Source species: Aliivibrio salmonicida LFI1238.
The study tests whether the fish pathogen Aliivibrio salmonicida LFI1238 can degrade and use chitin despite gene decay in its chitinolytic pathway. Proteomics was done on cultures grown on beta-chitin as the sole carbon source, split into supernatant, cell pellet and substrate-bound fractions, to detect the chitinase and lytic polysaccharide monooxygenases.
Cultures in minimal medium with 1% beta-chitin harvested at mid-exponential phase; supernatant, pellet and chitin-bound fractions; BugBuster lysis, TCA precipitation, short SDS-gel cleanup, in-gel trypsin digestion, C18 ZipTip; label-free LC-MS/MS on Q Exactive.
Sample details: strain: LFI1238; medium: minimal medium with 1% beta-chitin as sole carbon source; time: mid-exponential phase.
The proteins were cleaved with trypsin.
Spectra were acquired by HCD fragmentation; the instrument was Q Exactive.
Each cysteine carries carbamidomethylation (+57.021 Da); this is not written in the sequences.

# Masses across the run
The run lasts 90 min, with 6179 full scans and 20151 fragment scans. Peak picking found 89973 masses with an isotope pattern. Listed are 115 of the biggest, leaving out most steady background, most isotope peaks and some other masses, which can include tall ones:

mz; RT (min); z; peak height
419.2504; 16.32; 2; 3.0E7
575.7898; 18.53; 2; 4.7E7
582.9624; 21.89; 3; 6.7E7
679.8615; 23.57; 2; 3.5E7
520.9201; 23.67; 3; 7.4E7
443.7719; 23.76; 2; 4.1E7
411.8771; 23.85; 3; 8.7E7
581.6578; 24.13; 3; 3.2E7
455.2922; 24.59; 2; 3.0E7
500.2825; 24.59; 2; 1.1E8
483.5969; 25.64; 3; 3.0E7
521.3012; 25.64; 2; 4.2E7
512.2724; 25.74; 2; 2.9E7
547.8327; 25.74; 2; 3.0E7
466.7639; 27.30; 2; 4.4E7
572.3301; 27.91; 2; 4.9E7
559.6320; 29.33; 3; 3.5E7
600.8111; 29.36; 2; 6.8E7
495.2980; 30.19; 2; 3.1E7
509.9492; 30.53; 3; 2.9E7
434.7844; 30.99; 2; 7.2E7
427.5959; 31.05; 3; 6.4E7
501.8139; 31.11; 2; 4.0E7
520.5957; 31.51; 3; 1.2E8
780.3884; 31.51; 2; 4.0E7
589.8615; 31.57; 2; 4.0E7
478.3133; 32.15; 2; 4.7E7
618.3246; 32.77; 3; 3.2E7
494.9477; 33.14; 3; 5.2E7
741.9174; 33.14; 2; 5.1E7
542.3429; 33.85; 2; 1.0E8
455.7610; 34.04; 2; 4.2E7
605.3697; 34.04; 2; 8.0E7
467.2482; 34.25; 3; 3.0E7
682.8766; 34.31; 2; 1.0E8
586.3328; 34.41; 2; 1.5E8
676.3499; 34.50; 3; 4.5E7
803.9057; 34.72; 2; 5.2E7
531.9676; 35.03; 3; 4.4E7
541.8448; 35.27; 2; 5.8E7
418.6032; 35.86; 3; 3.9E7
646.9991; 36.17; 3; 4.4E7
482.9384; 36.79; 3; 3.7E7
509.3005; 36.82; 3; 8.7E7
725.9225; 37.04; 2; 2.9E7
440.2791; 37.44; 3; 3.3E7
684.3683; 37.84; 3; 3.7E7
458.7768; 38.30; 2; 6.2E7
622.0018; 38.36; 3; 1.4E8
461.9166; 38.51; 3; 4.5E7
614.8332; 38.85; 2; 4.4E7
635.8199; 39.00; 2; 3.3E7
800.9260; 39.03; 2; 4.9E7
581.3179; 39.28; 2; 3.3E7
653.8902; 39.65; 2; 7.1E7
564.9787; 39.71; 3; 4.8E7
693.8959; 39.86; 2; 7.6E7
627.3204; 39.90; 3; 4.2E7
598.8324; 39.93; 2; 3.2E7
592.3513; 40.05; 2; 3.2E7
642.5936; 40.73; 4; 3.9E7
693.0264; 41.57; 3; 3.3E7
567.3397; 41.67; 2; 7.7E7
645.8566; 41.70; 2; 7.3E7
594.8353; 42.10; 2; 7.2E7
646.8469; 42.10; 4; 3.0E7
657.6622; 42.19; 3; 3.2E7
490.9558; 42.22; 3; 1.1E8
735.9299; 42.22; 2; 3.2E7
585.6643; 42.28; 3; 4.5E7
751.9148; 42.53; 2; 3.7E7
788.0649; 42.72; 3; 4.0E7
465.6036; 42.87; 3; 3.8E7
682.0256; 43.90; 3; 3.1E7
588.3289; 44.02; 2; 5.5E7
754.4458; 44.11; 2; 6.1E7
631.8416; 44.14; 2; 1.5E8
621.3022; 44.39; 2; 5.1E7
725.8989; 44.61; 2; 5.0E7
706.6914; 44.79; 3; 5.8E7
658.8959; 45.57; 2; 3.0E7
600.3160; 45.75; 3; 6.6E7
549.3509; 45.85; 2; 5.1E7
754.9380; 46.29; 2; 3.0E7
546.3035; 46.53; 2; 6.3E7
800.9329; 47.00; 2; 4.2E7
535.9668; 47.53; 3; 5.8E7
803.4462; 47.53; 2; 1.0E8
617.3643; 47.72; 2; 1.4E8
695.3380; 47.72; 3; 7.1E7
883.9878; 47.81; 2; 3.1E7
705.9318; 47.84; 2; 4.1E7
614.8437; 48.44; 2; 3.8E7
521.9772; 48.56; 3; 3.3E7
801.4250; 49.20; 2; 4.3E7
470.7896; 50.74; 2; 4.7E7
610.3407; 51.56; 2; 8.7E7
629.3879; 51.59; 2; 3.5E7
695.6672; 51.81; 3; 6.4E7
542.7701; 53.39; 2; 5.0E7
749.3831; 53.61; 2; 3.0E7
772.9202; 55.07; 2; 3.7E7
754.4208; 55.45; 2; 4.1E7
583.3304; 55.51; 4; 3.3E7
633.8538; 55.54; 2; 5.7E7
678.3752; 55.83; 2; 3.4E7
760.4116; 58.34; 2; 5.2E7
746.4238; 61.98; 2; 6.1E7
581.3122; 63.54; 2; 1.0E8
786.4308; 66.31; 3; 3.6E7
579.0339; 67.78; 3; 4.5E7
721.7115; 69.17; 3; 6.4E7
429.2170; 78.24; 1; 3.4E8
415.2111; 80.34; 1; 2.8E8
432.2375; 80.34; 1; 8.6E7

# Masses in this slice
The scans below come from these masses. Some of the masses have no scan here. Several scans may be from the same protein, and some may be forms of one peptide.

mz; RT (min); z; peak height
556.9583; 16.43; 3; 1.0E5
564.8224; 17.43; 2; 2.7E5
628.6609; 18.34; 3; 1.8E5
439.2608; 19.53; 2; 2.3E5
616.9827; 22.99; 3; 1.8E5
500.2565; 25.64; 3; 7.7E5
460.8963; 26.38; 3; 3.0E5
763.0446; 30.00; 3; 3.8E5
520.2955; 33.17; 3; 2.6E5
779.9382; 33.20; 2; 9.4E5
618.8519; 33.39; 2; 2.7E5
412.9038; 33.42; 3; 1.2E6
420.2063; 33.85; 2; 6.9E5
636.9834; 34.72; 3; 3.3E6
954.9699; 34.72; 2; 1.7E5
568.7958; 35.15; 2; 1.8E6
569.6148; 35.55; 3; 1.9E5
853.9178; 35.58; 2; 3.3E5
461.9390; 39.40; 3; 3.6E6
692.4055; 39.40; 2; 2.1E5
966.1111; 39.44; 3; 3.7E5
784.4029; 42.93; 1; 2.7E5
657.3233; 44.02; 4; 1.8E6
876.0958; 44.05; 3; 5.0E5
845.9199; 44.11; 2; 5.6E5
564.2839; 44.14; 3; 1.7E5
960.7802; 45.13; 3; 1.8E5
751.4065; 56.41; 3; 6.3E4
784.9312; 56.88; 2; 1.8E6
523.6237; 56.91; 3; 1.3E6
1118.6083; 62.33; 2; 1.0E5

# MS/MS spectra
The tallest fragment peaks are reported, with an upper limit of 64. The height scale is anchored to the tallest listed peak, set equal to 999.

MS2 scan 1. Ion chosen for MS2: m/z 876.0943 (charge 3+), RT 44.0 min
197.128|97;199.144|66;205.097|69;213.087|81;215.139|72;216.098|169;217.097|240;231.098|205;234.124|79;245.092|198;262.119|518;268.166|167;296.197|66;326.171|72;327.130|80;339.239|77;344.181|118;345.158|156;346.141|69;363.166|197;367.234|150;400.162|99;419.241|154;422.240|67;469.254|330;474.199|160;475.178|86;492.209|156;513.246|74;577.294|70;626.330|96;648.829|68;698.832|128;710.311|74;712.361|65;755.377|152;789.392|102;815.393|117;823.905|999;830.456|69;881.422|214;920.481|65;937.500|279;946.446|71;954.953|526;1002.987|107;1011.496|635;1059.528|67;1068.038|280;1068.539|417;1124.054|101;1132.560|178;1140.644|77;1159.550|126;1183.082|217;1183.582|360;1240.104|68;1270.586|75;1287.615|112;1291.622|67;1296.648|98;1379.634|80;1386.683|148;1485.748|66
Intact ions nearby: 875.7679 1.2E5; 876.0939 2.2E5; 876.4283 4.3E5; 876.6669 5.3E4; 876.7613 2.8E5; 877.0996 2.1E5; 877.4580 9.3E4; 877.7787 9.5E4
Possible sequences:
- FNTEIIFDHINETDFSQRPFR - confident
From: Thioredoxin reductase (trxB, B6ENM9)
Peak annotations:
| m/z | ion |
|---|---|
| 213.09 | int. TE-H2O |
| 216.10 | int. NT |
| 231.10 | int. TE |
| 234.12 | a2 |
| 245.09 | b2-NH3 |
| 262.12 | b2 |
| 326.17 | int. TEI-H2O |
| 344.18 | int. TEI |
| 345.16 | b3-H2O |
| 346.14 | b3-NH3 |
| 363.17 | b3 |
| 400.16 | int. FDH |
| 419.24 | y3 |
| 469.25 | y7²⁺ |
| 474.20 | b4-H2O |
| 475.18 | b4-NH3 |
| 492.21 | b4 |
| 513.25 | int. IFDH |
| 577.29 | y9²⁺ |
| 698.83 | y11²⁺ |
| 755.38 | y12²⁺ |
| 815.39 | y13-NH3²⁺ |
| 823.91 | y13²⁺ |
| 881.42 | y14²⁺ |
| 920.48 | y7-NH3 |
| 937.50 | y7 |
| 946.45 | y15-NH3²⁺ |
| 954.95 | y15²⁺ |
| 1002.99 | y16-NH3²⁺ |
| 1011.50 | y16²⁺ |
| 1059.53 | y17-NH3²⁺ |
| 1068.04 | y17²⁺ |
| 1068.54 | y17²⁺ iso1 |
| 1124.05 | y18-NH3²⁺ |
| 1132.56 | y18²⁺ |
| 1183.08 | y19²⁺ |
| 1183.58 | y19²⁺ iso1 |
| 1240.10 | y20²⁺ |
| 1379.63 | y11-NH3 |
Likely co-fragmented peptide: APVVVQFSNGGAGFFAGK/2 at m/z 876.96, with b3 268.17, b4 367.23, y4 422.24, y6 626.33, y12 1159.55, y13 1287.62, y14 1386.68, y15 1485.75

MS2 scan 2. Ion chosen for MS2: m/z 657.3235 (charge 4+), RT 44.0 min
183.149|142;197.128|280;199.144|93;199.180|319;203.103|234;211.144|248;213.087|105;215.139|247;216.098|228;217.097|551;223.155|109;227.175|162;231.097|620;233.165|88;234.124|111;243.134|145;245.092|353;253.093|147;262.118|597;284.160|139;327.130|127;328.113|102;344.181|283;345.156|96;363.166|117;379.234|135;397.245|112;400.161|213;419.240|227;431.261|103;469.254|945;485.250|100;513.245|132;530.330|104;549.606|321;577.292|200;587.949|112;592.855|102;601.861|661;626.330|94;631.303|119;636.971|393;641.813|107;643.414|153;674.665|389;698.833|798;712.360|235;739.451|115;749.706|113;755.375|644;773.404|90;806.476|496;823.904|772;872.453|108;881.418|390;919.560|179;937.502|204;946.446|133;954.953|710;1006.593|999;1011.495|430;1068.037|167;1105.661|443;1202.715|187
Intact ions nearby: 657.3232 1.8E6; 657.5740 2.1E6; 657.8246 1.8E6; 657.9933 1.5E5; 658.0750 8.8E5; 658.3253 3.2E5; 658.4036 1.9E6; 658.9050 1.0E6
Same neutral mass as scan 1, in a different charge state and at about the same time. Shared peaks include scan 1's y9²⁺, y11²⁺, y12²⁺, y13²⁺, y14²⁺, y15²⁺, y16²⁺ and y17²⁺.
Possible sequences:
- FNTEIIFDHINETDFSQRPFR - confident
From: Thioredoxin reductase (trxB, B6ENM9)
Peak annotations:
| m/z | ion |
|---|---|
| 199.18 | int. II-CO |
| 203.10 | int. TE-CO |
| 213.09 | int. TE-H2O |
| 215.14 | int. EI-CO |
| 216.10 | int. NT |
| 227.18 | int. II |
| 231.10 | int. TE |
| 234.12 | a2 |
| 243.13 | int. EI |
| 245.09 | b2-NH3 |
| 253.09 | int. DH |
| 262.12 | b2 |
| 344.18 | int. TEI |
| 345.16 | b3-H2O |
| 363.17 | b3 |
| 400.16 | int. FDH |
| 419.24 | y3 |
| 469.25 | y7²⁺ |
| 513.25 | int. IFDH |
| 549.61 | y13³⁺ |
| 577.29 | y9²⁺ |
| 587.95 | y14³⁺ |
| 636.97 | y15³⁺ |
| 641.81 | y10²⁺ |
| 674.67 | y16³⁺ |
| 698.83 | y11²⁺ |
| 712.36 | y17³⁺ |
| 755.38 | y12²⁺ |
| 773.40 | y6-NH3 |
| 823.90 | y13²⁺ |
| 881.42 | y14²⁺ |
| 937.50 | y7 |
| 946.45 | y15-NH3²⁺ |
| 954.95 | y15²⁺ |
| 1011.50 | y16²⁺ |
| 1068.04 | y17²⁺ |

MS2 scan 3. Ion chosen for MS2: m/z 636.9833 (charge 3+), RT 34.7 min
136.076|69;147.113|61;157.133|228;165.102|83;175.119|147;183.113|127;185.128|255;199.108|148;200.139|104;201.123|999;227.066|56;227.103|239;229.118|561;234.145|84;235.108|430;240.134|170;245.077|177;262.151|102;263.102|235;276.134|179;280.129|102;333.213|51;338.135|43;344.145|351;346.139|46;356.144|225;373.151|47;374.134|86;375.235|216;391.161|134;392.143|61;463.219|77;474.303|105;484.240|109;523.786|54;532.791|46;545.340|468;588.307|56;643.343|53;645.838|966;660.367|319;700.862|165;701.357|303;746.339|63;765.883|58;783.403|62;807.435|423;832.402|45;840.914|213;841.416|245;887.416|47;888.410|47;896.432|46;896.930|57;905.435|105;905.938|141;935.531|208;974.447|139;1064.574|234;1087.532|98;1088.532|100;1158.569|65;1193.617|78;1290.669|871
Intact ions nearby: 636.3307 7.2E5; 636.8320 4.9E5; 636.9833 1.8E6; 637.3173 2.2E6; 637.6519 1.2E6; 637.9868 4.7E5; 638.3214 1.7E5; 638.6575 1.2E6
Possible sequences:
- VEDFQPEEKFDAVLSR - confident
From: Ribosomal RNA small subunit methyltransferase G (gidB, B6EHU7)
Peak annotations:
| m/z | ion |
|---|---|
| 175.12 | y1 |
| 199.11 | int. PE-CO |
| 201.12 | a2 |
| 227.07 | int. ED-H2O |
| 227.10 | int. PE |
| 229.12 | b2 |
| 235.11 | int. DF-CO |
| 245.08 | int. ED |
| 262.15 | y2 |
| 263.10 | int. DF |
| 276.13 | int. FQ |
| 338.14 | int. PEE-H2O |
| 344.15 | b3 |
| 356.14 | int. PEE |
| 374.13 | int. EDF-H2O |
| 375.24 | y3 |
| 391.16 | int. DFQ |
| 392.14 | int. EDF |
| 474.30 | y4 |
| 484.24 | int. PEEK |
| 523.79 | y9-H2O²⁺ |
| 532.79 | y9²⁺ |
| 545.34 | y5 |
| 588.31 | y10-H2O²⁺ |
| 643.34 | y6-NH3 |
| 645.84 | y11²⁺ |
| 660.37 | y6 |
| 700.86 | y12-H2O²⁺ |
| 701.36 | y12-NH3²⁺ |
| 746.34 | int. PEEKFD |
| 783.40 | y13²⁺ |
| 807.44 | y7 |
| 832.40 | y14-NH3²⁺ |
| 840.91 | y14²⁺ |
| 841.42 | y14²⁺ iso1 |
| 896.43 | y15-H2O²⁺ |
| 896.93 | y15-NH3²⁺ |
| 905.44 | y15²⁺ |
| 905.94 | y15²⁺ iso1 |
| 935.53 | y8 |
| 1064.57 | y9 |
| 1193.62 | y10 |
| 1290.67 | y11 |
Likely co-fragmented peptide: IALSDEYFVSK/2 at m/z 636.33, with y1 147.11, b2 185.13, y2 234.15, y3 333.21, y7 887.42, y8 974.45, y9 1087.53, y10 1158.57

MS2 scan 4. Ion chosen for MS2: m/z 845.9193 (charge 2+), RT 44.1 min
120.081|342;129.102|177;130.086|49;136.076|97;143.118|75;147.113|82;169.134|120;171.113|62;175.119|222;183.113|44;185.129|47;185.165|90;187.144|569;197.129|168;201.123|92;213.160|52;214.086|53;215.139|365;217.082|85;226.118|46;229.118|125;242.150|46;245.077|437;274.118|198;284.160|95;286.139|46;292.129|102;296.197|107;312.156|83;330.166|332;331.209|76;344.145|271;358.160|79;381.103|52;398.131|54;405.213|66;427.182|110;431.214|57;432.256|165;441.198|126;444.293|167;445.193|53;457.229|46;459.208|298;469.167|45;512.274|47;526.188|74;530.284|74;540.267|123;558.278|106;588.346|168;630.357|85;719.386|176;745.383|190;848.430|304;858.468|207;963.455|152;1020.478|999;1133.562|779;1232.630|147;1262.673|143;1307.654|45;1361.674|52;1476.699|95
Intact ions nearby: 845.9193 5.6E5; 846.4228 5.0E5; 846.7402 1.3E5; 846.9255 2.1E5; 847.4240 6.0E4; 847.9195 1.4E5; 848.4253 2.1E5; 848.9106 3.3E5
Possible sequences:
- TLDEVLGDEMGVTGVR - confident
From: Thioredoxin reductase (trxB, B6ENM9)
Peak annotations:
| m/z | ion |
|---|---|
| 143.12 | int. LG-CO |
| 171.11 | int. LG |
| 175.12 | y1 |
| 183.11 | int. VT-H2O |
| 185.17 | int. VL-CO |
| 187.14 | a2 |
| 197.13 | b2-H2O |
| 201.12 | int. VT |
| 213.16 | int. VL |
| 215.14 | b2 |
| 217.08 | int. DE-CO |
| 229.12 | int. LD |
| 245.08 | int. DE |
| 286.14 | int. LGD |
| 312.16 | b3-H2O |
| 330.17 | b3 |
| 331.21 | y3 |
| 344.15 | int. DEV |
| 358.16 | int. LDE |
| 431.21 | a4 |
| 432.26 | y4 |
| 441.20 | b4-H2O |
| 457.23 | int. LDEV |
| 459.21 | b4 |
| 530.28 | a5 |
| 540.27 | b5-H2O |
| 558.28 | b5 |
| 588.35 | y6 |
| 719.39 | y7 |
| 848.43 | y8 |
| 963.46 | y9 |
| 1020.48 | y10 |
| 1133.56 | y11 |
| 1232.63 | y12 |
| 1361.67 | y13 |
| 1476.70 | y14 |

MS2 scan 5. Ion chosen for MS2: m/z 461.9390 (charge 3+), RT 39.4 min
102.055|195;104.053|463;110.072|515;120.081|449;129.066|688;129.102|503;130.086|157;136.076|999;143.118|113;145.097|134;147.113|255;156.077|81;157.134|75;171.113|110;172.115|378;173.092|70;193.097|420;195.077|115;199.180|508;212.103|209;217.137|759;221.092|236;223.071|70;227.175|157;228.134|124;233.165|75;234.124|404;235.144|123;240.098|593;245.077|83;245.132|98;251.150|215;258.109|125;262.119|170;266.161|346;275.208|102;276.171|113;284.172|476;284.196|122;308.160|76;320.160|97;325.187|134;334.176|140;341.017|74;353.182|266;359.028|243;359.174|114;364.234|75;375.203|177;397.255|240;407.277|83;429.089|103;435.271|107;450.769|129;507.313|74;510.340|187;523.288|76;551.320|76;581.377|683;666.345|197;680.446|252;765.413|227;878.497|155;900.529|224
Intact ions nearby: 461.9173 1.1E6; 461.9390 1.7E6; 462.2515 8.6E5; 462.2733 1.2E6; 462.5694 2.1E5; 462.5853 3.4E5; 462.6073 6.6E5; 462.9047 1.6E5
Possible sequences:
- EQLLGYVALLHK - confident
From: Ribosomal RNA small subunit methyltransferase G (gidB, B6EHU7)
Peak annotations:
| m/z | ion |
|---|---|
| 102.06 | a1 |
| 110.07 | H immonium |
| 129.10 | y1-H2O |
| 130.09 | y1-NH3 |
| 136.08 | Y immonium |
| 147.11 | y1 |
| 240.10 | b2-H2O |
| 258.11 | b2 |
| 266.16 | y2-H2O |
| 284.17 | y2 |
| 284.20 | int. LLG |
| 320.16 | int. GYV |
| 334.18 | int. LGY |
| 353.18 | b3-H2O |
| 364.23 | int. LLH |
| 397.26 | y3 |
| 435.27 | int. ALLH |
| 450.77 | y8²⁺ |
| 507.31 | y9²⁺ |
| 510.34 | y4 |
| 523.29 | b5-H2O |
| 581.38 | y5 |
| 680.45 | y6 |
| 900.53 | y8 |
Likely co-fragmented peptide: MINFLVDEFKK/3 at m/z 461.92, with b2 245.13, y2 275.21, b3 359.17, y4 551.32, y5 666.35, y6 765.41, y7 878.50

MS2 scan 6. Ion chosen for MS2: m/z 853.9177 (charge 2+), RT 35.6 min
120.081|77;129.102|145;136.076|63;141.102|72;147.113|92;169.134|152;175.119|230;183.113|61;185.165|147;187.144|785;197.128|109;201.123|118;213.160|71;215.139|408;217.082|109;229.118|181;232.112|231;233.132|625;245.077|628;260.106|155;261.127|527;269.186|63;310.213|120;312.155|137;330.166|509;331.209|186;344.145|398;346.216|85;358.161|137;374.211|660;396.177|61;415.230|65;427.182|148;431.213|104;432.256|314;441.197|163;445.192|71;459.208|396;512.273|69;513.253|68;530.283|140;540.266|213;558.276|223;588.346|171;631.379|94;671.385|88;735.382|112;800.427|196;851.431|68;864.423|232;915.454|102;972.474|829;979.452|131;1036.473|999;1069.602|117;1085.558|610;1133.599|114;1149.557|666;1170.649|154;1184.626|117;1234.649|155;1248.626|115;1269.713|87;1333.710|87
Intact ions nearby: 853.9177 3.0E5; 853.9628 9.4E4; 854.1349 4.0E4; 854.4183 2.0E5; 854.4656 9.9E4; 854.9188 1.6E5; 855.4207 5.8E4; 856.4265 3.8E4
Relative to scan 4, this peptide measures about 16.00 Da heavier. Recurring here: scan 4's b2, b3, b4, b5, y1, y3, y4 and y6. Moved by the same mass: that scan's y7 to 735.38, y8 to 864.42, y9 to 979.45, y10 to 1036.47, y11 to 1149.56.
Possible sequences:
- TLDEVLGDEM(ox)GVTGVR - confident
From: Thioredoxin reductase (trxB, B6ENM9)
Peak annotations:
| m/z | ion |
|---|---|
| 175.12 | y1 |
| 183.11 | int. VT-H2O |
| 185.17 | int. VL-CO |
| 187.14 | a2 |
| 197.13 | b2-H2O |
| 201.12 | int. VT |
| 213.16 | int. VL |
| 215.14 | b2 |
| 217.08 | int. DE-CO |
| 229.12 | int. LD |
| 245.08 | int. DE |
| 312.16 | b3-H2O |
| 330.17 | b3 |
| 331.21 | y3 |
| 344.15 | int. DEV |
| 358.16 | int. LDE |
| 415.23 | y4-NH3 |
| 431.21 | a4 |
| 432.26 | y4 |
| 441.20 | b4-H2O |
| 459.21 | b4 |
| 530.28 | a5 |
| 540.27 | b5-H2O |
| 558.28 | b5 |
| 588.35 | y6 |
| 671.39 | y7-CH4SO |
| 735.38 | y7 |
| 800.43 | y8-CH4SO |
| 864.42 | y8 |
| 915.45 | y9-CH4SO |
| 972.47 | y10-CH4SO |
| 979.45 | y9 |
| 1036.47 | y10 |
| 1085.56 | y11-CH4SO |
| 1149.56 | y11 |
| 1184.63 | y12-CH4SO |
| 1248.63 | y12 |

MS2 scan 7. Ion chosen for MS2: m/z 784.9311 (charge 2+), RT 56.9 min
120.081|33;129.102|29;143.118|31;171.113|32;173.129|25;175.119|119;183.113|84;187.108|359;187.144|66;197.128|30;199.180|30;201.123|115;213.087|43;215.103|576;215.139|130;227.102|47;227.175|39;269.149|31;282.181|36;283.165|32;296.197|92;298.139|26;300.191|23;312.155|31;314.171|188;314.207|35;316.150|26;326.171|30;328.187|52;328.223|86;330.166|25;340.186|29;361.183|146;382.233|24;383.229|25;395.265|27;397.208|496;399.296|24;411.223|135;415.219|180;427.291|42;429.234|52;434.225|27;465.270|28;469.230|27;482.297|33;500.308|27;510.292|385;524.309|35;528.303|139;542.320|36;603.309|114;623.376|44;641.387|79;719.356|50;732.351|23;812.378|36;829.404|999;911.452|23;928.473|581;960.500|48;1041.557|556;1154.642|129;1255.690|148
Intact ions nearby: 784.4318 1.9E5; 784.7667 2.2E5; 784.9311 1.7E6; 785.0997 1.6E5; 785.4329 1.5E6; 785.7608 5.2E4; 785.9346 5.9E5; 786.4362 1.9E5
Possible sequences:
- DVVTLIVPELEGER - confident
From: Ribosomal RNA small subunit methyltransferase G (gidB, B6EHU7)
Peak annotations:
| m/z | ion |
|---|---|
| 173.13 | int. VT-CO |
| 175.12 | y1 |
| 183.11 | int. VT-H2O |
| 187.11 | a2 |
| 187.14 | int. TL-CO |
| 197.13 | int. VP |
| 199.18 | int. LI-CO |
| 201.12 | int. VT |
| 215.10 | b2 |
| 215.14 | int. TL |
| 227.10 | int. PE |
| 227.18 | int. LI |
| 282.18 | int. VVT-H2O |
| 296.20 | int. VTL-H2O |
| 300.19 | int. VVT |
| 314.17 | b3 |
| 314.21 | int. VTL |
| 326.17 | int. VPE |
| 328.22 | int. TLI |
| 340.19 | int. PEL |
| 361.18 | y3 |
| 397.21 | b4-H2O |
| 415.22 | b4 |
| 427.29 | int. VTLI |
| 469.23 | int. PELE |
| 500.31 | a5 |
| 510.29 | b5-H2O |
| 528.30 | b5 |
| 603.31 | y5 |
| 623.38 | b6-H2O |
| 641.39 | b6 |
| 732.35 | y6 |
| 812.38 | y7-NH3 |
| 829.40 | y7 |
| 911.45 | y8-NH3 |
| 928.47 | y8 |
| 1041.56 | y9 |
| 1154.64 | y10 |
| 1255.69 | y11 |

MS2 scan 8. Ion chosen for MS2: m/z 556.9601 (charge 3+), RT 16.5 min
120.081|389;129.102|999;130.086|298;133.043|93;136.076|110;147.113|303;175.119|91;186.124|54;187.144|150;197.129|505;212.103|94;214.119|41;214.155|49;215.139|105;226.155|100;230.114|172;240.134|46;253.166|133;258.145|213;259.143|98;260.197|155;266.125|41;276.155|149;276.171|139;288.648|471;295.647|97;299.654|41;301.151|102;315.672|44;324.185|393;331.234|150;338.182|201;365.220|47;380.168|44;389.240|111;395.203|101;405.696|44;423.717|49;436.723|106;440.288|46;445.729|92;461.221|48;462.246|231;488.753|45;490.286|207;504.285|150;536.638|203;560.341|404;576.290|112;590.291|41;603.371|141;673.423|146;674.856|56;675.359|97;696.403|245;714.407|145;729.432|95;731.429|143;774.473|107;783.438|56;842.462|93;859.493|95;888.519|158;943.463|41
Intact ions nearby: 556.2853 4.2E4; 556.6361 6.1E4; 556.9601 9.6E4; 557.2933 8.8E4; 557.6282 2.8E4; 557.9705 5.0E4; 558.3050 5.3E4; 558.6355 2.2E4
Possible sequences:
- FKGTM(ox)QTQQLTIEK - confident
From: Polymer-forming cytoskeletal protein (VSAL_II0604, B6ERM5)
Peak annotations:
| m/z | ion |
|---|---|
| 120.08 | F immonium |
| 129.10 | y1-H2O |
| 130.09 | y1-NH3 |
| 147.11 | y1 |
| 258.15 | y2-H2O |
| 259.14 | b2-NH3 |
| 276.16 | y2 |
| 276.17 | b2 |
| 389.24 | y3 |
| 405.70 | b7²⁺ |
| 490.29 | y4 |
| 590.29 | b10²⁺ |
| 603.37 | y5 |
| 714.41 | y6-NH3 |
| 731.43 | y6 |
| 842.46 | y7-NH3 |
| 859.49 | y7 |

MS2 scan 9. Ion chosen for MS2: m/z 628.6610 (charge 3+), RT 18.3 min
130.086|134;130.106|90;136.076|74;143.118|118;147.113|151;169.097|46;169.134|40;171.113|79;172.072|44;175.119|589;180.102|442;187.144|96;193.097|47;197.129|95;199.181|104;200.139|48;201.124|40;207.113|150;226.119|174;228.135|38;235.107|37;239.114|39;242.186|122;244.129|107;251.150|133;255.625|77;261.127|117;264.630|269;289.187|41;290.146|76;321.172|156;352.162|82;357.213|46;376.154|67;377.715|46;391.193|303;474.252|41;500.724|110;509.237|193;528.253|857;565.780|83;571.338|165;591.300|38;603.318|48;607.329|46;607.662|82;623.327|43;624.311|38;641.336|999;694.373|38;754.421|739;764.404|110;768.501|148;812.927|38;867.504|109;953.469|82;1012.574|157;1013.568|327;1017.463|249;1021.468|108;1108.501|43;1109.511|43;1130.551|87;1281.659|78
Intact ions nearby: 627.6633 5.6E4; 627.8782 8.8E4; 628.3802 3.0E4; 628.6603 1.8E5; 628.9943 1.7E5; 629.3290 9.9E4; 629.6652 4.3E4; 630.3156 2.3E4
Possible sequences:
- LM(ox)DKVENGNIILHTDR - confident
From: Thioredoxin reductase (trxB, B6ENM9)
Peak annotations:
| m/z | ion |
|---|---|
| 172.07 | int. NG |
| 175.12 | y1 |
| 197.13 | b2-CH4SO |
| 200.14 | int. NI-CO |
| 228.14 | int. NI |
| 239.11 | int. HT |
| 244.13 | int. DK |
| 251.15 | int. LH |
| 255.63 | y4-H2O²⁺ |
| 261.13 | b2 |
| 264.63 | y4²⁺ |
| 290.15 | y2 |
| 321.17 | y5²⁺ |
| 357.21 | int. KVE |
| 376.15 | b3 |
| 377.72 | y6²⁺ |
| 391.19 | y3 |
| 500.72 | b9-NH3²⁺ |
| 509.24 | b9²⁺ |
| 528.25 | y4 |
| 565.78 | b10²⁺ |
| 603.32 | b5 |
| 607.33 | prec-CH4SO³⁺ |
| 607.66 | prec-CH4SO³⁺ iso1 |
| 623.33 | y5-H2O |
| 624.31 | y5-NH3 |
| 641.34 | y5 |
| 754.42 | y6 |
| 867.50 | y7 |
| 953.47 | b9-CH4SO |
| 1017.46 | b9 |
| 1130.55 | b10 |
| 1281.66 | y11 |

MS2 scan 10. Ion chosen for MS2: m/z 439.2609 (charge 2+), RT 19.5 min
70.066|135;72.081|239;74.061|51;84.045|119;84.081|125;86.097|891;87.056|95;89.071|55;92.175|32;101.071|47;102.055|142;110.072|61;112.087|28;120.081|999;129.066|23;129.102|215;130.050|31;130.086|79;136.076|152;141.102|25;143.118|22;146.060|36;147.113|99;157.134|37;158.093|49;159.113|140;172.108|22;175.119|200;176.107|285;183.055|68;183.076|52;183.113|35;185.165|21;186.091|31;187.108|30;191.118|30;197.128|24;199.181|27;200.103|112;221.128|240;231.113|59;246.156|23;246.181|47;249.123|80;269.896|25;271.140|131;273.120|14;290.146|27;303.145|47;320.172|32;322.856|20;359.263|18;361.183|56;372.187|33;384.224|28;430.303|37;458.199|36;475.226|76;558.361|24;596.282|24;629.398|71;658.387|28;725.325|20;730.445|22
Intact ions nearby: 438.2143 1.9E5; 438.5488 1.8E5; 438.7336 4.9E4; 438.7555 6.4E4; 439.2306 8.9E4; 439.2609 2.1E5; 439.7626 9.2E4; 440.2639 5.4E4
Possible sequences:
- FTAQAIVK - confident
From: Soluble pyridine nucleotide transhydrogenase (sthA, B6ENT7)
Peak annotations:
| m/z | ion |
|---|---|
| 72.08 | V immonium |
| 74.06 | T immonium |
| 84.05 | Q-NH3 immonium |
| 84.08 | K-NH3 immonium |
| 86.10 | L/I immonium |
| 101.07 | Q immonium |
| 120.08 | F immonium |
| 129.10 | y1-H2O |
| 130.09 | y1-NH3 |
| 147.11 | y1 |
| 172.11 | int. AQ-CO |
| 200.10 | int. AQ |
| 221.13 | a2 |
| 231.11 | b2-H2O |
| 246.18 | y2 |
| 249.12 | b2 |
| 271.14 | int. AQA |
| 359.26 | y3 |
| 372.19 | int. TAQA |
| 384.22 | int. AQAI |
| 430.30 | y4 |
| 558.36 | y5 |
| 629.40 | y6 |
| 730.45 | y7 |
Likely co-fragmented peptide: YRFEELNADR/3 at m/z 438.21, with y1 175.12, y2 290.15, b2 320.17, y3 361.18, y4 475.23, b4 596.28, b5 725.33

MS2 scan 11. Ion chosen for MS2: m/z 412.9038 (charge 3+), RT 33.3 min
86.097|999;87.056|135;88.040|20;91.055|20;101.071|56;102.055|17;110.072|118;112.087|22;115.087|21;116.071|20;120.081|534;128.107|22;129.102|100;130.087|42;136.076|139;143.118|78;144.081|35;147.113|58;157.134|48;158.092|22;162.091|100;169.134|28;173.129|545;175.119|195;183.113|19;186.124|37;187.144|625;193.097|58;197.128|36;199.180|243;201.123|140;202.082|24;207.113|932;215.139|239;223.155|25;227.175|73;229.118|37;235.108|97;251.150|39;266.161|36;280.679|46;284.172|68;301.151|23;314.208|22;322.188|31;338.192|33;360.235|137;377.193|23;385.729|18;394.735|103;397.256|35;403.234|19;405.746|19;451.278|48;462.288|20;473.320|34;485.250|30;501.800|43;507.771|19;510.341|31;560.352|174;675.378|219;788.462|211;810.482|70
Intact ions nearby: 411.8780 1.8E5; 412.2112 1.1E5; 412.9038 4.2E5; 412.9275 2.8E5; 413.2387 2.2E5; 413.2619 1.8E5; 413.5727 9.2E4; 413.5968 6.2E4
Possible sequences:
- SFTLLDSLGKR - confident
From: Ribosomal RNA small subunit methyltransferase G (gidB, B6EHU7)
Peak annotations:
| m/z | ion |
|---|---|
| 86.10 | L/I immonium |
| 88.04 | D immonium |
| 112.09 | R-NH3 immonium |
| 120.08 | F immonium |
| 158.09 | y1-NH3 |
| 175.12 | y1 |
| 186.12 | int. GK |
| 187.14 | int. TL-CO |
| 197.13 | int. TL-H2O |
| 199.18 | int. LL-CO |
| 207.11 | a2 |
| 215.14 | int. TL |
| 227.18 | int. LL |
| 229.12 | int. LD |
| 235.11 | b2 |
| 280.68 | y5²⁺ |
| 338.19 | y6²⁺ |
| 360.24 | y3 |
| 385.73 | y7-H2O²⁺ |
| 394.74 | y7²⁺ |
| 451.28 | y8²⁺ |
| 473.32 | y4 |
| 501.80 | y9²⁺ |
| 560.35 | y5 |
| 675.38 | y6 |
| 788.46 | y7 |
Likely co-fragmented peptide: SLILSNVILHK/3 at m/z 412.93, with y1 147.11, b2 201.12, y2 284.17, b3 314.21, y3 397.26, y4 510.34, y7 810.48

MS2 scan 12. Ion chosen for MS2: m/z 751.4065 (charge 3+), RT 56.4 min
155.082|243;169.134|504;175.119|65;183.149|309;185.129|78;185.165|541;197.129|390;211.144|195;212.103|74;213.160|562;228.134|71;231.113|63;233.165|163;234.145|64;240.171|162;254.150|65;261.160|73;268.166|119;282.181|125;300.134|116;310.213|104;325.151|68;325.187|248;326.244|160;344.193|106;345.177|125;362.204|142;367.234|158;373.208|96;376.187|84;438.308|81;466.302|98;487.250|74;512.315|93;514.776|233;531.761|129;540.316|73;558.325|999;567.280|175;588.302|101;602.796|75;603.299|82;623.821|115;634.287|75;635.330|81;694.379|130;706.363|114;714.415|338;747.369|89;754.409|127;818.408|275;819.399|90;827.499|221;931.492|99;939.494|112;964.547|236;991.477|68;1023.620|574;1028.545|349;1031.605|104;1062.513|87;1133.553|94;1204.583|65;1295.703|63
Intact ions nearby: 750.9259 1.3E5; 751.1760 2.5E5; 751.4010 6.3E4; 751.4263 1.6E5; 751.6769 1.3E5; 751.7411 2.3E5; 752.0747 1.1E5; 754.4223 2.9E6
Possible sequences:
- FIDVGTGPGLPGIPLAIM(ox)NPEK - fairly confident
From: Ribosomal RNA small subunit methyltransferase G (gidB, B6EHU7)
Peak annotations:
| m/z | ion |
|---|---|
| 233.17 | a2 |
| 261.16 | b2 |
| 373.21 | y3 |
| 376.19 | b3 |
| 487.25 | y4 |
| 514.78 | y9²⁺ |
| 634.29 | y5 |
| 747.37 | y6 |
| 754.41 | y7-CH4SO |
| 818.41 | y7 |
| 931.49 | y8 |
| 939.49 | b10-H2O |
| 964.55 | y9-CH4SO |
| 1028.55 | y9 |
| 1295.70 | y12 |
Likely co-fragmented peptide: VIIAGAGGAAHLPGMAAAFTSIPVLGVPVQSK/4 at m/z 750.93, with b2 213.16, y2 234.15, b3 326.24, y3 362.20, y5 558.33, y7 714.42, y8 827.50, y10 1023.62, b12 1031.61

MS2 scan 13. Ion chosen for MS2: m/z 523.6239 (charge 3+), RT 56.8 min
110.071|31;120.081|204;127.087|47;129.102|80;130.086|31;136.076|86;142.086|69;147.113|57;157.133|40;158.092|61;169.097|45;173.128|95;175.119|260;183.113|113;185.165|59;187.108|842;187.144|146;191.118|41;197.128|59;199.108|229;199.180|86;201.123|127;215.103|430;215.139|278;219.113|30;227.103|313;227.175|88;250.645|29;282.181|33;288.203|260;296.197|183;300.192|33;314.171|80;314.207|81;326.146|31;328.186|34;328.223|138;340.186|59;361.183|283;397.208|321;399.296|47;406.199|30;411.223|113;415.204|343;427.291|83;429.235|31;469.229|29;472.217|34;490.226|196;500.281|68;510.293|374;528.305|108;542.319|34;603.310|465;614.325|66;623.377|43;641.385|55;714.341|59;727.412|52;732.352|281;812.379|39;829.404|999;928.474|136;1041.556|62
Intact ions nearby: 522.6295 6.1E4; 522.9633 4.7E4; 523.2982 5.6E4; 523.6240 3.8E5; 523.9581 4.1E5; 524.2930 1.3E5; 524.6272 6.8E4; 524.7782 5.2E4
The same neutral mass as scan 7, in a different charge state and at about the same time. Recurring here: that scan's b6, y1, y3, y5, y6, y7, y8 and y9.
Possible sequences:
- DVVTLIVPELEGER - confident
From: Ribosomal RNA small subunit methyltransferase G (gidB, B6EHU7)
Peak annotations:
| m/z | ion |
|---|---|
| 158.09 | y1-NH3 |
| 173.13 | int. VT-CO |
| 175.12 | y1 |
| 183.11 | int. VT-H2O |
| 187.11 | a2 |
| 187.14 | int. TL-CO |
| 197.13 | int. VP |
| 199.11 | int. PE-CO |
| 199.18 | int. LI-CO |
| 201.12 | int. VT |
| 215.10 | b2 |
| 215.14 | int. TL |
| 227.10 | int. PE |
| 227.18 | int. LI |
| 282.18 | int. VVT-H2O |
| 296.20 | int. VTL-H2O |
| 300.19 | int. VVT |
| 314.17 | b3 |
| 314.21 | int. VTL |
| 328.22 | int. TLI |
| 340.19 | int. PEL |
| 361.18 | y3 |
| 397.21 | b4-H2O |
| 406.20 | y7-H2O²⁺ |
| 415.20 | y7²⁺ |
| 427.29 | int. VTLI |
| 469.23 | int. PELE |
| 472.22 | y4-H2O |
| 490.23 | y4 |
| 510.29 | b5-H2O |
| 528.31 | b5 |
| 603.31 | y5 |
| 623.38 | b6-H2O |
| 641.39 | b6 |
| 714.34 | y6-H2O |
| 727.41 | y13²⁺ |
| 732.35 | y6 |
| 812.38 | y7-NH3 |
| 829.40 | y7 |
| 928.47 | y8 |
| 1041.56 | y9 |

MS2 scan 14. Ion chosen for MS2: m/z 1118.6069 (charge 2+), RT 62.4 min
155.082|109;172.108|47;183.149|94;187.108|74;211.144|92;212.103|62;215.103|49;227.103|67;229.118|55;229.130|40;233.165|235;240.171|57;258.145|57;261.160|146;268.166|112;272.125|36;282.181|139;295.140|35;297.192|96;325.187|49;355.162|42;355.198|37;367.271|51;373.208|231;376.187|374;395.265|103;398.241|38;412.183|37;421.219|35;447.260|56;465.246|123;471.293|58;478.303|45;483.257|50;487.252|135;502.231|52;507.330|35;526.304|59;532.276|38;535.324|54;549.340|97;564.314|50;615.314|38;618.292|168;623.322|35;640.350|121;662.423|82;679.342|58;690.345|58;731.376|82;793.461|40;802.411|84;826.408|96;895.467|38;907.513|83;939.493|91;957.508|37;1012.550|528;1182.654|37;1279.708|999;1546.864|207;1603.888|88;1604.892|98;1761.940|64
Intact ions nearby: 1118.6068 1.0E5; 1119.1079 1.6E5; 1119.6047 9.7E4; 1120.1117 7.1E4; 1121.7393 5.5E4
Relative to scan 12, the neutral mass is about 16.00 Da lighter. The peaks in common include that scan's b2, b3, y3 and y4. Shifted by that mass: that scan's y5 to 618.29, y6 to 731.38, y7 to 802.41, y9 to 1012.55, y12 to 1279.71.
Possible sequences:
- FIDVGTGPGLPGIPLAIMNPEK - confident
From: Ribosomal RNA small subunit methyltransferase G (gidB, B6EHU7)
Peak annotations:
| m/z | ion |
|---|---|
| 155.08 | int. GP |
| 183.15 | int. LP-CO |
| 187.11 | int. DV-CO |
| 211.14 | int. LP |
| 212.10 | int. NP |
| 215.10 | int. DV |
| 227.10 | int. PE |
| 229.12 | int. ID |
| 233.17 | a2 |
| 258.15 | y2-H2O |
| 261.16 | b2 |
| 268.17 | int. PGL |
| 272.13 | int. DVG |
| 282.18 | int. PLA |
| 325.19 | int. GPGL |
| 355.20 | y3-H2O |
| 373.21 | y3 |
| 376.19 | b3 |
| 395.27 | int. IPLA |
| 478.30 | int. PGIPL |
| 487.25 | y4 |
| 526.30 | int. PLAIM |
| 532.28 | b5 |
| 535.32 | int. PGLPGI |
| 549.34 | int. PGIPLA |
| 615.31 | b6-H2O |
| 618.29 | y5 |
| 640.35 | int. PLAIMN |
| 690.35 | b7 |
| 731.38 | y6 |
| 802.41 | y7 |
| 826.41 | b9-H2O |
| 939.49 | b10-H2O |
| 957.51 | b10 |
| 1012.55 | y9 |
| 1182.65 | y11 |
| 1279.71 | y12 |
| 1546.86 | y15 |
| 1603.89 | y16 |
| 1604.89 | y16 iso1 |

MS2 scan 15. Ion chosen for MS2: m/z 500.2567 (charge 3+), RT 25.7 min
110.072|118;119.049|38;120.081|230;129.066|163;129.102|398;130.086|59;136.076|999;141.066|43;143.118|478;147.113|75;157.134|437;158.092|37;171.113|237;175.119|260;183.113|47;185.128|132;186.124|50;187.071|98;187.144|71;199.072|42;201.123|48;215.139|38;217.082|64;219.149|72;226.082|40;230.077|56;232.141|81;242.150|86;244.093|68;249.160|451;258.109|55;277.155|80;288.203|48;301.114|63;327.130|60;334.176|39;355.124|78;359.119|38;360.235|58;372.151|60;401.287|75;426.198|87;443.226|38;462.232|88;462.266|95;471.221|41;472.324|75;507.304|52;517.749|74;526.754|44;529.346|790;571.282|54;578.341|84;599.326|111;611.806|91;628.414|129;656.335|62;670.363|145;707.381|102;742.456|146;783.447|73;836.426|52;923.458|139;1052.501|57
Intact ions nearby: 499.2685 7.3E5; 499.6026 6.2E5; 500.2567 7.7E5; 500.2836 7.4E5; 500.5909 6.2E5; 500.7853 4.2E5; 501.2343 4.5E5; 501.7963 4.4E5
Possible sequences:
- YLGLESEEAFKGR - confident
From: Thioredoxin reductase (trxB, B6ENM9)
Peak annotations:
| m/z | ion |
|---|---|
| 120.08 | F immonium |
| 136.08 | Y immonium |
| 158.09 | y1-NH3 |
| 175.12 | y1 |
| 232.14 | y2 |
| 249.16 | a2 |
| 277.16 | b2 |
| 334.18 | b3 |
| 360.24 | y3 |
| 462.23 | y8²⁺ |
| 507.30 | y4 |
| 517.75 | y9-H2O²⁺ |
| 526.75 | y9²⁺ |
| 578.34 | y5 |
| 611.81 | y11²⁺ |
| 707.38 | y6 |
| 836.43 | y7 |
| 923.46 | y8 |
| 1052.50 | y9 |
Likely co-fragmented peptide: AGENVGALLR/2 at m/z 500.28, with b2 129.07, b3 258.11, y2 288.20, b4 372.15, y3 401.29, b5 471.22, y4 472.32, y5 529.35, y6 628.41, y7 742.46

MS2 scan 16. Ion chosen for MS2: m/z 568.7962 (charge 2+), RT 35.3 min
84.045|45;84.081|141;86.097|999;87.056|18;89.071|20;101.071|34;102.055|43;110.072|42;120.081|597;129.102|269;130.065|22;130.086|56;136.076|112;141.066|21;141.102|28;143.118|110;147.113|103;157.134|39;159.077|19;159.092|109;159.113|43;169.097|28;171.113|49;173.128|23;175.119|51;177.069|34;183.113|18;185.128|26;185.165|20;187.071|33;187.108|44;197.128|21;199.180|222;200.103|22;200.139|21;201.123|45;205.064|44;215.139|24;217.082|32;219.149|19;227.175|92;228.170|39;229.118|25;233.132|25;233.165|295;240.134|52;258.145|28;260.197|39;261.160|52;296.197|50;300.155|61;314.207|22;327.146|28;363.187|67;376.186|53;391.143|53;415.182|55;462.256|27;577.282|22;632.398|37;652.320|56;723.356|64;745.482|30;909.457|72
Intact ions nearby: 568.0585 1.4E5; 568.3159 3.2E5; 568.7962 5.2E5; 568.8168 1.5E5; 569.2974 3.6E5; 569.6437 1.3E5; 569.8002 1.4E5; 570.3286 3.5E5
Possible sequences:
- FLDALDVKES - confident
From: Thioredoxin reductase (trxB, B6ENM9)
Peak annotations:
| m/z | ion |
|---|---|
| 84.05 | E-H2O immonium |
| 84.08 | K-NH3 immonium |
| 86.10 | L/I immonium |
| 102.06 | E immonium |
| 120.08 | F immonium |
| 157.13 | int. AL-CO |
| 159.08 | int. DA-CO |
| 185.13 | int. AL |
| 187.07 | int. DA |
| 201.12 | int. LD-CO |
| 217.08 | y2-H2O |
| 228.17 | int. VK |
| 229.12 | int. LD |
| 233.17 | a2 |
| 240.13 | int. KE-H2O |
| 258.15 | int. KE |
| 261.16 | b2 |
| 300.16 | int. LDA |
| 363.19 | y3 |
| 376.19 | b3 |
| 415.18 | int. DALD |
| 462.26 | y4 |
| 577.28 | y5 |
Likely co-fragmented peptide: ILSVAGAYWR/2 at m/z 568.32, with y1 175.12, b2 227.18, b3 314.21, y5 652.32, y6 723.36, y8 909.46

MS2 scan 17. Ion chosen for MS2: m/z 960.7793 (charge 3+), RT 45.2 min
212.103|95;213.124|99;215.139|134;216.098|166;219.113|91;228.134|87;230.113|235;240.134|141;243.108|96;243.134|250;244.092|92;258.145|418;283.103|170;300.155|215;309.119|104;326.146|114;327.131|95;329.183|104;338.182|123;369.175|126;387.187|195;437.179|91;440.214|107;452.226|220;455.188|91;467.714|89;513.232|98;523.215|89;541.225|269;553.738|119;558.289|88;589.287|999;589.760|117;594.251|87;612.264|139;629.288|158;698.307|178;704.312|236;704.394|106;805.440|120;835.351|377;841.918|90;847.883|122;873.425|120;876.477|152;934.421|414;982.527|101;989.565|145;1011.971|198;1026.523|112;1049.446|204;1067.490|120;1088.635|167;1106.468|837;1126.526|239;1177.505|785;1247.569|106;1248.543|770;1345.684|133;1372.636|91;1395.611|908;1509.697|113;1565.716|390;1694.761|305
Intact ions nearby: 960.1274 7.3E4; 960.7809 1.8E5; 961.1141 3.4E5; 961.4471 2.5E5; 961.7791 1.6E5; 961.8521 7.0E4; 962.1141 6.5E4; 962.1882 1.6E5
Possible sequences:
- SGLEGNATQTNIEGIFAAGDVMDHNYR - confident
From: Thioredoxin reductase (trxB, B6ENM9)
Peak annotations:
| m/z | ion |
|---|---|
| 212.10 | int. TQ-H2O |
| 215.14 | int. LE-CO |
| 216.10 | int. TN |
| 219.11 | int. FA |
| 228.13 | int. NI |
| 230.11 | int. TQ |
| 240.13 | b3-H2O |
| 243.11 | int. GNA |
| 243.13 | int. LE |
| 244.09 | int. AGD |
| 258.15 | b3 |
| 300.16 | int. GLE |
| 329.18 | int. TNI |
| 338.18 | y2 |
| 369.18 | b4-H2O |
| 387.19 | b4 |
| 452.23 | y3 |
| 467.71 | y7²⁺ |
| 541.23 | b6-NH3 |
| 553.74 | y9²⁺ |
| 589.29 | y4 |
| 612.26 | b7-NH3 |
| 629.29 | b7 |
| 698.31 | y12²⁺ |
| 704.31 | y5 |
| 835.35 | y6 |
| 847.88 | y15²⁺ |
| 934.42 | y7 |
| 1011.97 | y18²⁺ |
| 1049.45 | y8 |
| 1067.49 | y19-NH3²⁺ |
| 1106.47 | y9 |
| 1126.53 | y20²⁺ |
| 1177.51 | y10 |
| 1247.57 | y23²⁺ |
| 1248.54 | y11 |
| 1372.64 | b14 |
| 1395.61 | y12 |
| 1565.72 | y14 |
| 1694.76 | y15 |

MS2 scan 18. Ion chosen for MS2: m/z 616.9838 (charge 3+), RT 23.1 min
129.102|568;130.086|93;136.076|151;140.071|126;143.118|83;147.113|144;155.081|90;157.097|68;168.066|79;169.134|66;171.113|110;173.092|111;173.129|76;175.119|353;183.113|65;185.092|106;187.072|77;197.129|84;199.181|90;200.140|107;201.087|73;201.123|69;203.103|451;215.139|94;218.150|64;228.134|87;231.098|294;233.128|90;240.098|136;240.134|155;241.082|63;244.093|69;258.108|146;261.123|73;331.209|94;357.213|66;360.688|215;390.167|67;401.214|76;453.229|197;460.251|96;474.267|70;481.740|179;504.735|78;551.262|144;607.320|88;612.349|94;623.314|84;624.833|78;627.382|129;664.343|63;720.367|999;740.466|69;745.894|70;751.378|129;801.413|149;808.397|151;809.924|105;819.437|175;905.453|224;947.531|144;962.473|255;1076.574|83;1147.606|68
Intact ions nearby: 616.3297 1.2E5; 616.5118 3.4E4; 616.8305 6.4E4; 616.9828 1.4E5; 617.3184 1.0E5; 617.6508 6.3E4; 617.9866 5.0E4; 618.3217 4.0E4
Possible sequences:
- TEQELTAEKVPYEVGR - confident
From: Soluble pyridine nucleotide transhydrogenase (sthA, B6ENT7)
Peak annotations:
| m/z | ion |
|---|---|
| 129.10 | int. VG-CO |
| 136.08 | Y immonium |
| 155.08 | int. TA-H2O |
| 157.10 | int. VG |
| 169.13 | int. VP-CO |
| 173.09 | int. TA |
| 175.12 | y1 |
| 197.13 | int. VP |
| 201.09 | int. AE |
| 203.10 | a2 |
| 215.14 | int. LT |
| 231.10 | b2 |
| 233.13 | int. PY-CO |
| 240.10 | int. EQ-H2O |
| 258.11 | int. EQ |
| 261.12 | int. PY |
| 331.21 | y3 |
| 357.21 | int. EKV |
| 360.69 | y6²⁺ |
| 390.17 | int. PYE |
| 401.21 | y7-H2O²⁺ |
| 460.25 | y4 |
| 474.27 | y8²⁺ |
| 623.31 | y5 |
| 624.83 | y11²⁺ |
| 720.37 | y6 |
| 745.89 | y13²⁺ |
| 809.92 | y14²⁺ |
| 819.44 | y7 |
| 947.53 | y8 |
| 1076.57 | y9 |
| 1147.61 | y10 |

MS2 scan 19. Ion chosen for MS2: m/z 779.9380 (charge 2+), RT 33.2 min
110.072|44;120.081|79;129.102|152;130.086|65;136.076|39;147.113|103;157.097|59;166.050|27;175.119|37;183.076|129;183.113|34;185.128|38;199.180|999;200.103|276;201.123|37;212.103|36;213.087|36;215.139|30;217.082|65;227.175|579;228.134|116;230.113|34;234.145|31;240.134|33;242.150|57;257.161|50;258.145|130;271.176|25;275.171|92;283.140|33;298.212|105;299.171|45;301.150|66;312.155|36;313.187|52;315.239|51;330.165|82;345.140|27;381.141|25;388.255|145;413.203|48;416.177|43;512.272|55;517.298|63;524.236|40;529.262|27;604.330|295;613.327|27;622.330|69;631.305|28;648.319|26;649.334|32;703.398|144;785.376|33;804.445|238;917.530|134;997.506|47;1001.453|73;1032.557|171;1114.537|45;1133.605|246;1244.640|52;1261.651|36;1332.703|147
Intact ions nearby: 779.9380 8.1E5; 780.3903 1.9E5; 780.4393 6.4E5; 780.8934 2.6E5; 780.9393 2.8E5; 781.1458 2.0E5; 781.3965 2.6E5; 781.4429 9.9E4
Possible sequences:
- LIAQTDLTVSELQK - confident
From: Ribosomal RNA small subunit methyltransferase G (gidB, B6EHU7)
Peak annotations:
| m/z | ion |
|---|---|
| 129.10 | y1-H2O |
| 130.09 | y1-NH3 |
| 147.11 | y1 |
| 183.11 | int. TV-H2O |
| 185.13 | int. IA |
| 199.18 | a2 |
| 200.10 | int. AQ |
| 201.12 | int. TV |
| 212.10 | int. QT-H2O |
| 215.14 | int. LT |
| 217.08 | int. TD |
| 227.18 | b2 |
| 230.11 | int. QT |
| 242.15 | int. LQ |
| 257.16 | y2-H2O |
| 258.15 | y2-NH3 |
| 275.17 | y2 |
| 283.14 | int. AQT-H2O |
| 298.21 | b3 |
| 301.15 | int. AQT |
| 312.16 | int. TDL-H2O |
| 313.19 | int. IAQ |
| 330.17 | int. TDL |
| 345.14 | int. QTD |
| 388.26 | y3 |
| 416.18 | int. AQTD |
| 517.30 | y4 |
| 604.33 | y5 |
| 622.33 | y11-H2O²⁺ |
| 703.40 | y6 |
| 804.45 | y7 |
| 917.53 | y8 |
| 1032.56 | y9 |
| 1133.61 | y10 |
| 1244.64 | y11-NH3 |
| 1332.70 | y12 |

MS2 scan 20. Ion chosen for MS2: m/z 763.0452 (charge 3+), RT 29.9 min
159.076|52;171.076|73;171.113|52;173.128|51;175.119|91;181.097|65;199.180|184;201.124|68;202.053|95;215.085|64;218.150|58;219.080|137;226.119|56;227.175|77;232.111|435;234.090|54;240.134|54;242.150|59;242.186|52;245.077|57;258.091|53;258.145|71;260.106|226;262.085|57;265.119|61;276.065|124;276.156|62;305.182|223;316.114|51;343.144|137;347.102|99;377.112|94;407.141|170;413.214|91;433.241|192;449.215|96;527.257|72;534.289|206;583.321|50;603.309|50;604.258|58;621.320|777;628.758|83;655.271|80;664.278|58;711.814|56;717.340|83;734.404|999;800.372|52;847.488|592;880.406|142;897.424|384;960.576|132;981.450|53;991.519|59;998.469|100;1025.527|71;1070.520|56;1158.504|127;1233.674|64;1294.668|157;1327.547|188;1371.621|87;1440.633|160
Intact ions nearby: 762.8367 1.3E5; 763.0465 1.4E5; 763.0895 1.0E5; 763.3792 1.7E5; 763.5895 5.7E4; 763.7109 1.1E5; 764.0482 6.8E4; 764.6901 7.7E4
Possible sequences:
- LKGDSSEYTCDALIISTGASAK - confident
From: Thioredoxin reductase (trxB, B6ENM9)
Peak annotations:
| m/z | ion |
|---|---|
| 159.08 | int. TG |
| 199.18 | int. LI-CO |
| 201.12 | y2-NH3 |
| 218.15 | y2 |
| 227.18 | int. LI |
| 234.09 | int. TC-CO |
| 242.19 | b2 |
| 262.09 | int. TC |
| 265.12 | int. YT |
| 276.07 | int. CD |
| 305.18 | y3 |
| 347.10 | int. CDA |
| 377.11 | int. TCD |
| 433.24 | y5 |
| 534.29 | y6 |
| 603.31 | y7-H2O |
| 621.32 | y7 |
| 628.76 | b11²⁺ |
| 655.27 | b12-H2O²⁺ |
| 664.28 | b12²⁺ |
| 711.81 | b13-H2O²⁺ |
| 717.34 | b7 |
| 734.40 | y8 |
| 847.49 | y9 |
| 880.41 | b8 |
| 960.58 | y10 |
| 981.45 | b9 |
| 1327.55 | b12 |
| 1440.63 | b13 |

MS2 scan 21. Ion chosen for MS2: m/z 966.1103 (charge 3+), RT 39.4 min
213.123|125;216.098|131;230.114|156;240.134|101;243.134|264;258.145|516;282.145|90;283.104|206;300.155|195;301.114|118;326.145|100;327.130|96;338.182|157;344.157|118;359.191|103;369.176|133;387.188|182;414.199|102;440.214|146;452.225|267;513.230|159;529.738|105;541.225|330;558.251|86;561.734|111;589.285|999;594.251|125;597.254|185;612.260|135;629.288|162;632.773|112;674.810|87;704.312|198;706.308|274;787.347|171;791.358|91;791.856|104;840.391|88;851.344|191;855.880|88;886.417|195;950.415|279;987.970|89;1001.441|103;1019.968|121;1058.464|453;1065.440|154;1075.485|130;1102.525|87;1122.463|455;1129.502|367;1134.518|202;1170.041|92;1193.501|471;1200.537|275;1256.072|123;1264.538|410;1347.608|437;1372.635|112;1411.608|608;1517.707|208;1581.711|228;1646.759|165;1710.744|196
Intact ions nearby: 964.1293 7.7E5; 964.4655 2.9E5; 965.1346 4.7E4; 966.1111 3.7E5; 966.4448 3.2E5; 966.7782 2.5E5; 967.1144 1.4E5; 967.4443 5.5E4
Compared with scan 17, the neutral mass is about 15.99 Da heavier. Recurring here: scan 17's b3, b4, b7, b14, y2, y3, y4 and y5. Moved by the same mass, divided by the ion's charge: scan 17's y6 to 851.34, y7 to 950.42, y8 to 1065.44, y9 to 1122.46, y9²⁺ to 561.73.
Possible sequences:
- SGLEGNATQTNIEGIFAAGDVM(ox)DHNYR - confident
From: Thioredoxin reductase (trxB, B6ENM9)
Peak annotations:
| m/z | ion |
|---|---|
| 216.10 | int. TN |
| 230.11 | int. TQ |
| 240.13 | b3-H2O |
| 243.13 | int. LE |
| 258.15 | b3 |
| 282.15 | int. GLE-H2O |
| 283.10 | int. EGN-H2O |
| 300.16 | int. GLE |
| 301.11 | int. EGN |
| 326.15 | int. QTN-H2O |
| 338.18 | y2 |
| 344.16 | int. QTN |
| 359.19 | a4 |
| 369.18 | b4-H2O |
| 387.19 | b4 |
| 414.20 | int. LEGN |
| 452.23 | y3 |
| 529.74 | y9-CH4SO²⁺ |
| 541.23 | b6-NH3 |
| 558.25 | b6 |
| 561.73 | y9²⁺ |
| 589.29 | y4 |
| 597.25 | y10²⁺ |
| 612.26 | b7-NH3 |
| 629.29 | b7 |
| 632.77 | y11²⁺ |
| 704.31 | y5 |
| 706.31 | y12²⁺ |
| 787.35 | y6-CH4SO |
| 791.36 | y14²⁺ |
| 791.86 | y14²⁺ iso1 |
| 840.39 | b9-H2O |
| 851.34 | y6 |
| 855.88 | y15²⁺ |
| 886.42 | y7-CH4SO |
| 950.42 | y7 |
| 987.97 | y18-CH4SO²⁺ |
| 1001.44 | y8-CH4SO |
| 1019.97 | y18²⁺ |
| 1058.46 | y9-CH4SO |
| 1065.44 | y8 |
| 1075.49 | y19-NH3²⁺ |
| 1102.53 | y20-CH4SO²⁺ |
| 1122.46 | y9 |
| 1129.50 | y10-CH4SO |
| 1134.52 | y20²⁺ |
| 1170.04 | y21²⁺ |
| 1193.50 | y10 |
| 1200.54 | y11-CH4SO |
| 1264.54 | y11 |
| 1347.61 | y12-CH4SO |
| 1372.64 | b14 |
| 1411.61 | y12 |
| 1517.71 | y14-CH4SO |
| 1581.71 | y14 |
| 1646.76 | y15-CH4SO |
| 1710.74 | y15 |

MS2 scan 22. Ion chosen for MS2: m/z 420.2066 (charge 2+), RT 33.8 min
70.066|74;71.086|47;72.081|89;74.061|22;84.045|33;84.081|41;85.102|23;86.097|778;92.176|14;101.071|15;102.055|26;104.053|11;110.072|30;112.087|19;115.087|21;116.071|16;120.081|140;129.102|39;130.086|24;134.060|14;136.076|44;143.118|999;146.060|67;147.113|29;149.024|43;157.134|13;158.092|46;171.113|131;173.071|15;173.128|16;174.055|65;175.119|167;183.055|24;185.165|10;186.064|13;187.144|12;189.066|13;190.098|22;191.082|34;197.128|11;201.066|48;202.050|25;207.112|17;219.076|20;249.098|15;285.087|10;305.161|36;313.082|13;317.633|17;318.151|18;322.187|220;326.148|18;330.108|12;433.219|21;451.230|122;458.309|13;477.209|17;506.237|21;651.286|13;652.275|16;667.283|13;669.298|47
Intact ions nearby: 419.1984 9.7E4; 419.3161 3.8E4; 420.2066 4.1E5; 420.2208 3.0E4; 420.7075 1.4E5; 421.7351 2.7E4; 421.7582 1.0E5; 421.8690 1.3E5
Possible sequences: no confident match

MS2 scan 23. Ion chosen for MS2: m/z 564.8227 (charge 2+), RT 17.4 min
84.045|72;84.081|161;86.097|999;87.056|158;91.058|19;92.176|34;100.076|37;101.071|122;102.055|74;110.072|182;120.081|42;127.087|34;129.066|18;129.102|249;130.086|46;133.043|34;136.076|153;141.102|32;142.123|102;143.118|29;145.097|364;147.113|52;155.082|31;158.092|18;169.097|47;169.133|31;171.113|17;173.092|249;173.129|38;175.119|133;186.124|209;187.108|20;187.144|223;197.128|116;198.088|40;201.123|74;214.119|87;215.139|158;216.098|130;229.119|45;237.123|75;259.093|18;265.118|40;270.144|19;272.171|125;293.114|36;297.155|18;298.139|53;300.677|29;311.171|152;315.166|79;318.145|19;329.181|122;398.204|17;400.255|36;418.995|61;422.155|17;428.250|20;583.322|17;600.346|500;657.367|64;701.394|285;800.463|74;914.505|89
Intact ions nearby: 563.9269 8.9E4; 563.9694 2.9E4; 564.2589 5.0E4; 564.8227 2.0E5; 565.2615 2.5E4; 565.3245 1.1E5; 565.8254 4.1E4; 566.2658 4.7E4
Possible sequences:
- ITNVTPIQSR - confident
From: Ribosomal RNA small subunit methyltransferase G (gidB, B6EHU7)
Peak annotations:
| m/z | ion |
|---|---|
| 84.05 | Q-NH3 immonium |
| 86.10 | L/I immonium |
| 87.06 | N immonium |
| 101.07 | Q immonium |
| 158.09 | y1-NH3 |
| 173.13 | int. VT-CO |
| 175.12 | y1 |
| 186.12 | int. NV-CO |
| 187.14 | a2 |
| 197.13 | b2-H2O |
| 198.09 | int. TN-H2O |
| 201.12 | int. VT |
| 214.12 | int. NV |
| 215.14 | b2 |
| 216.10 | int. TN |
| 297.16 | int. TNV-H2O |
| 300.68 | y5²⁺ |
| 311.17 | b3-H2O |
| 315.17 | int. TNV |
| 329.18 | b3 |
| 400.26 | a4 |
| 428.25 | b4 |
| 583.32 | y5-NH3 |
| 600.35 | y5 |
| 701.39 | y6 |
| 800.46 | y7 |
| 914.51 | y8 |

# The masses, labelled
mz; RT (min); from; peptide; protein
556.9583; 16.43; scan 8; FKGTM(ox)QTQQLTIEK; Polymer-forming cytoskeletal protein (B6ERM5)
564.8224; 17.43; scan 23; ITNVTPIQSR; gidB
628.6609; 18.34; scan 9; LM(ox)DKVENGNIILHTDR; trxB
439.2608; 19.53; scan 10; FTAQAIVK; sthA
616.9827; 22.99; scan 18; TEQELTAEKVPYEVGR; sthA
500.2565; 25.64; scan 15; YLGLESEEAFKGR; trxB
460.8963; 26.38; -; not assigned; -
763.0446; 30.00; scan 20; LKGDSSEYTCDALIISTGASAK; trxB
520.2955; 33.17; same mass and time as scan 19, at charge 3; LIAQTDLTVSELQK; gidB
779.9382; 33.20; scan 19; LIAQTDLTVSELQK; gidB
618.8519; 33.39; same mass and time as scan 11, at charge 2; SFTLLDSLGKR; gidB
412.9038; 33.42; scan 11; SFTLLDSLGKR; gidB
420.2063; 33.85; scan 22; not assigned; -
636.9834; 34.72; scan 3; VEDFQPEEKFDAVLSR; gidB
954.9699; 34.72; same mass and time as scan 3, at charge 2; VEDFQPEEKFDAVLSR; gidB
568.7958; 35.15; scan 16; FLDALDVKES; trxB
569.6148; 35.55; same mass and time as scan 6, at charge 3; TLDEVLGDEM(ox)GVTGVR; trxB
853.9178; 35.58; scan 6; TLDEVLGDEM(ox)GVTGVR; trxB
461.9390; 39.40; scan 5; EQLLGYVALLHK; gidB
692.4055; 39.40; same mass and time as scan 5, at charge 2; EQLLGYVALLHK; gidB
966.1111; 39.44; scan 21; SGLEGNATQTNIEGIFAAGDVM(ox)DHNYR; trxB
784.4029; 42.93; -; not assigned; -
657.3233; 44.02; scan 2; FNTEIIFDHINETDFSQRPFR; trxB
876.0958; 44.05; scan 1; FNTEIIFDHINETDFSQRPFR; trxB
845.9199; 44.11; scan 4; TLDEVLGDEMGVTGVR; trxB
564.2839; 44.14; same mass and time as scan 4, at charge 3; TLDEVLGDEMGVTGVR; trxB
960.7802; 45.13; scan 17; SGLEGNATQTNIEGIFAAGDVMDHNYR; trxB
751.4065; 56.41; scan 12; FIDVGTGPGLPGIPLAIM(ox)NPEK; gidB
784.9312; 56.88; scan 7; DVVTLIVPELEGER; gidB
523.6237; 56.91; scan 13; DVVTLIVPELEGER; gidB
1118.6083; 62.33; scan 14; FIDVGTGPGLPGIPLAIMNPEK; gidB

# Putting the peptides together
- Scans 1, 2, 4, 6, 9, 15, 16, 17, 20 and 21: 7 peptides of Thioredoxin reductase (trxB, B6ENM9). These scans cover residues 76-131, 191-222, 267-293 and 312-321 of its 321 residues.
- Scans 3, 5, 7, 11, 12, 13, 14, 19 and 23: 7 peptides of Ribosomal RNA small subunit methyltransferase G (gidB, B6EHU7). These scans cover residues 11-36, 72-104, 117-142 and 187-200 of its 209 residues.
- Scans 10 and 18: 2 peptides of Soluble pyridine nucleotide transhydrogenase (sthA, B6ENT7). These scans cover residues 333-340 and 367-382 of its 471 residues.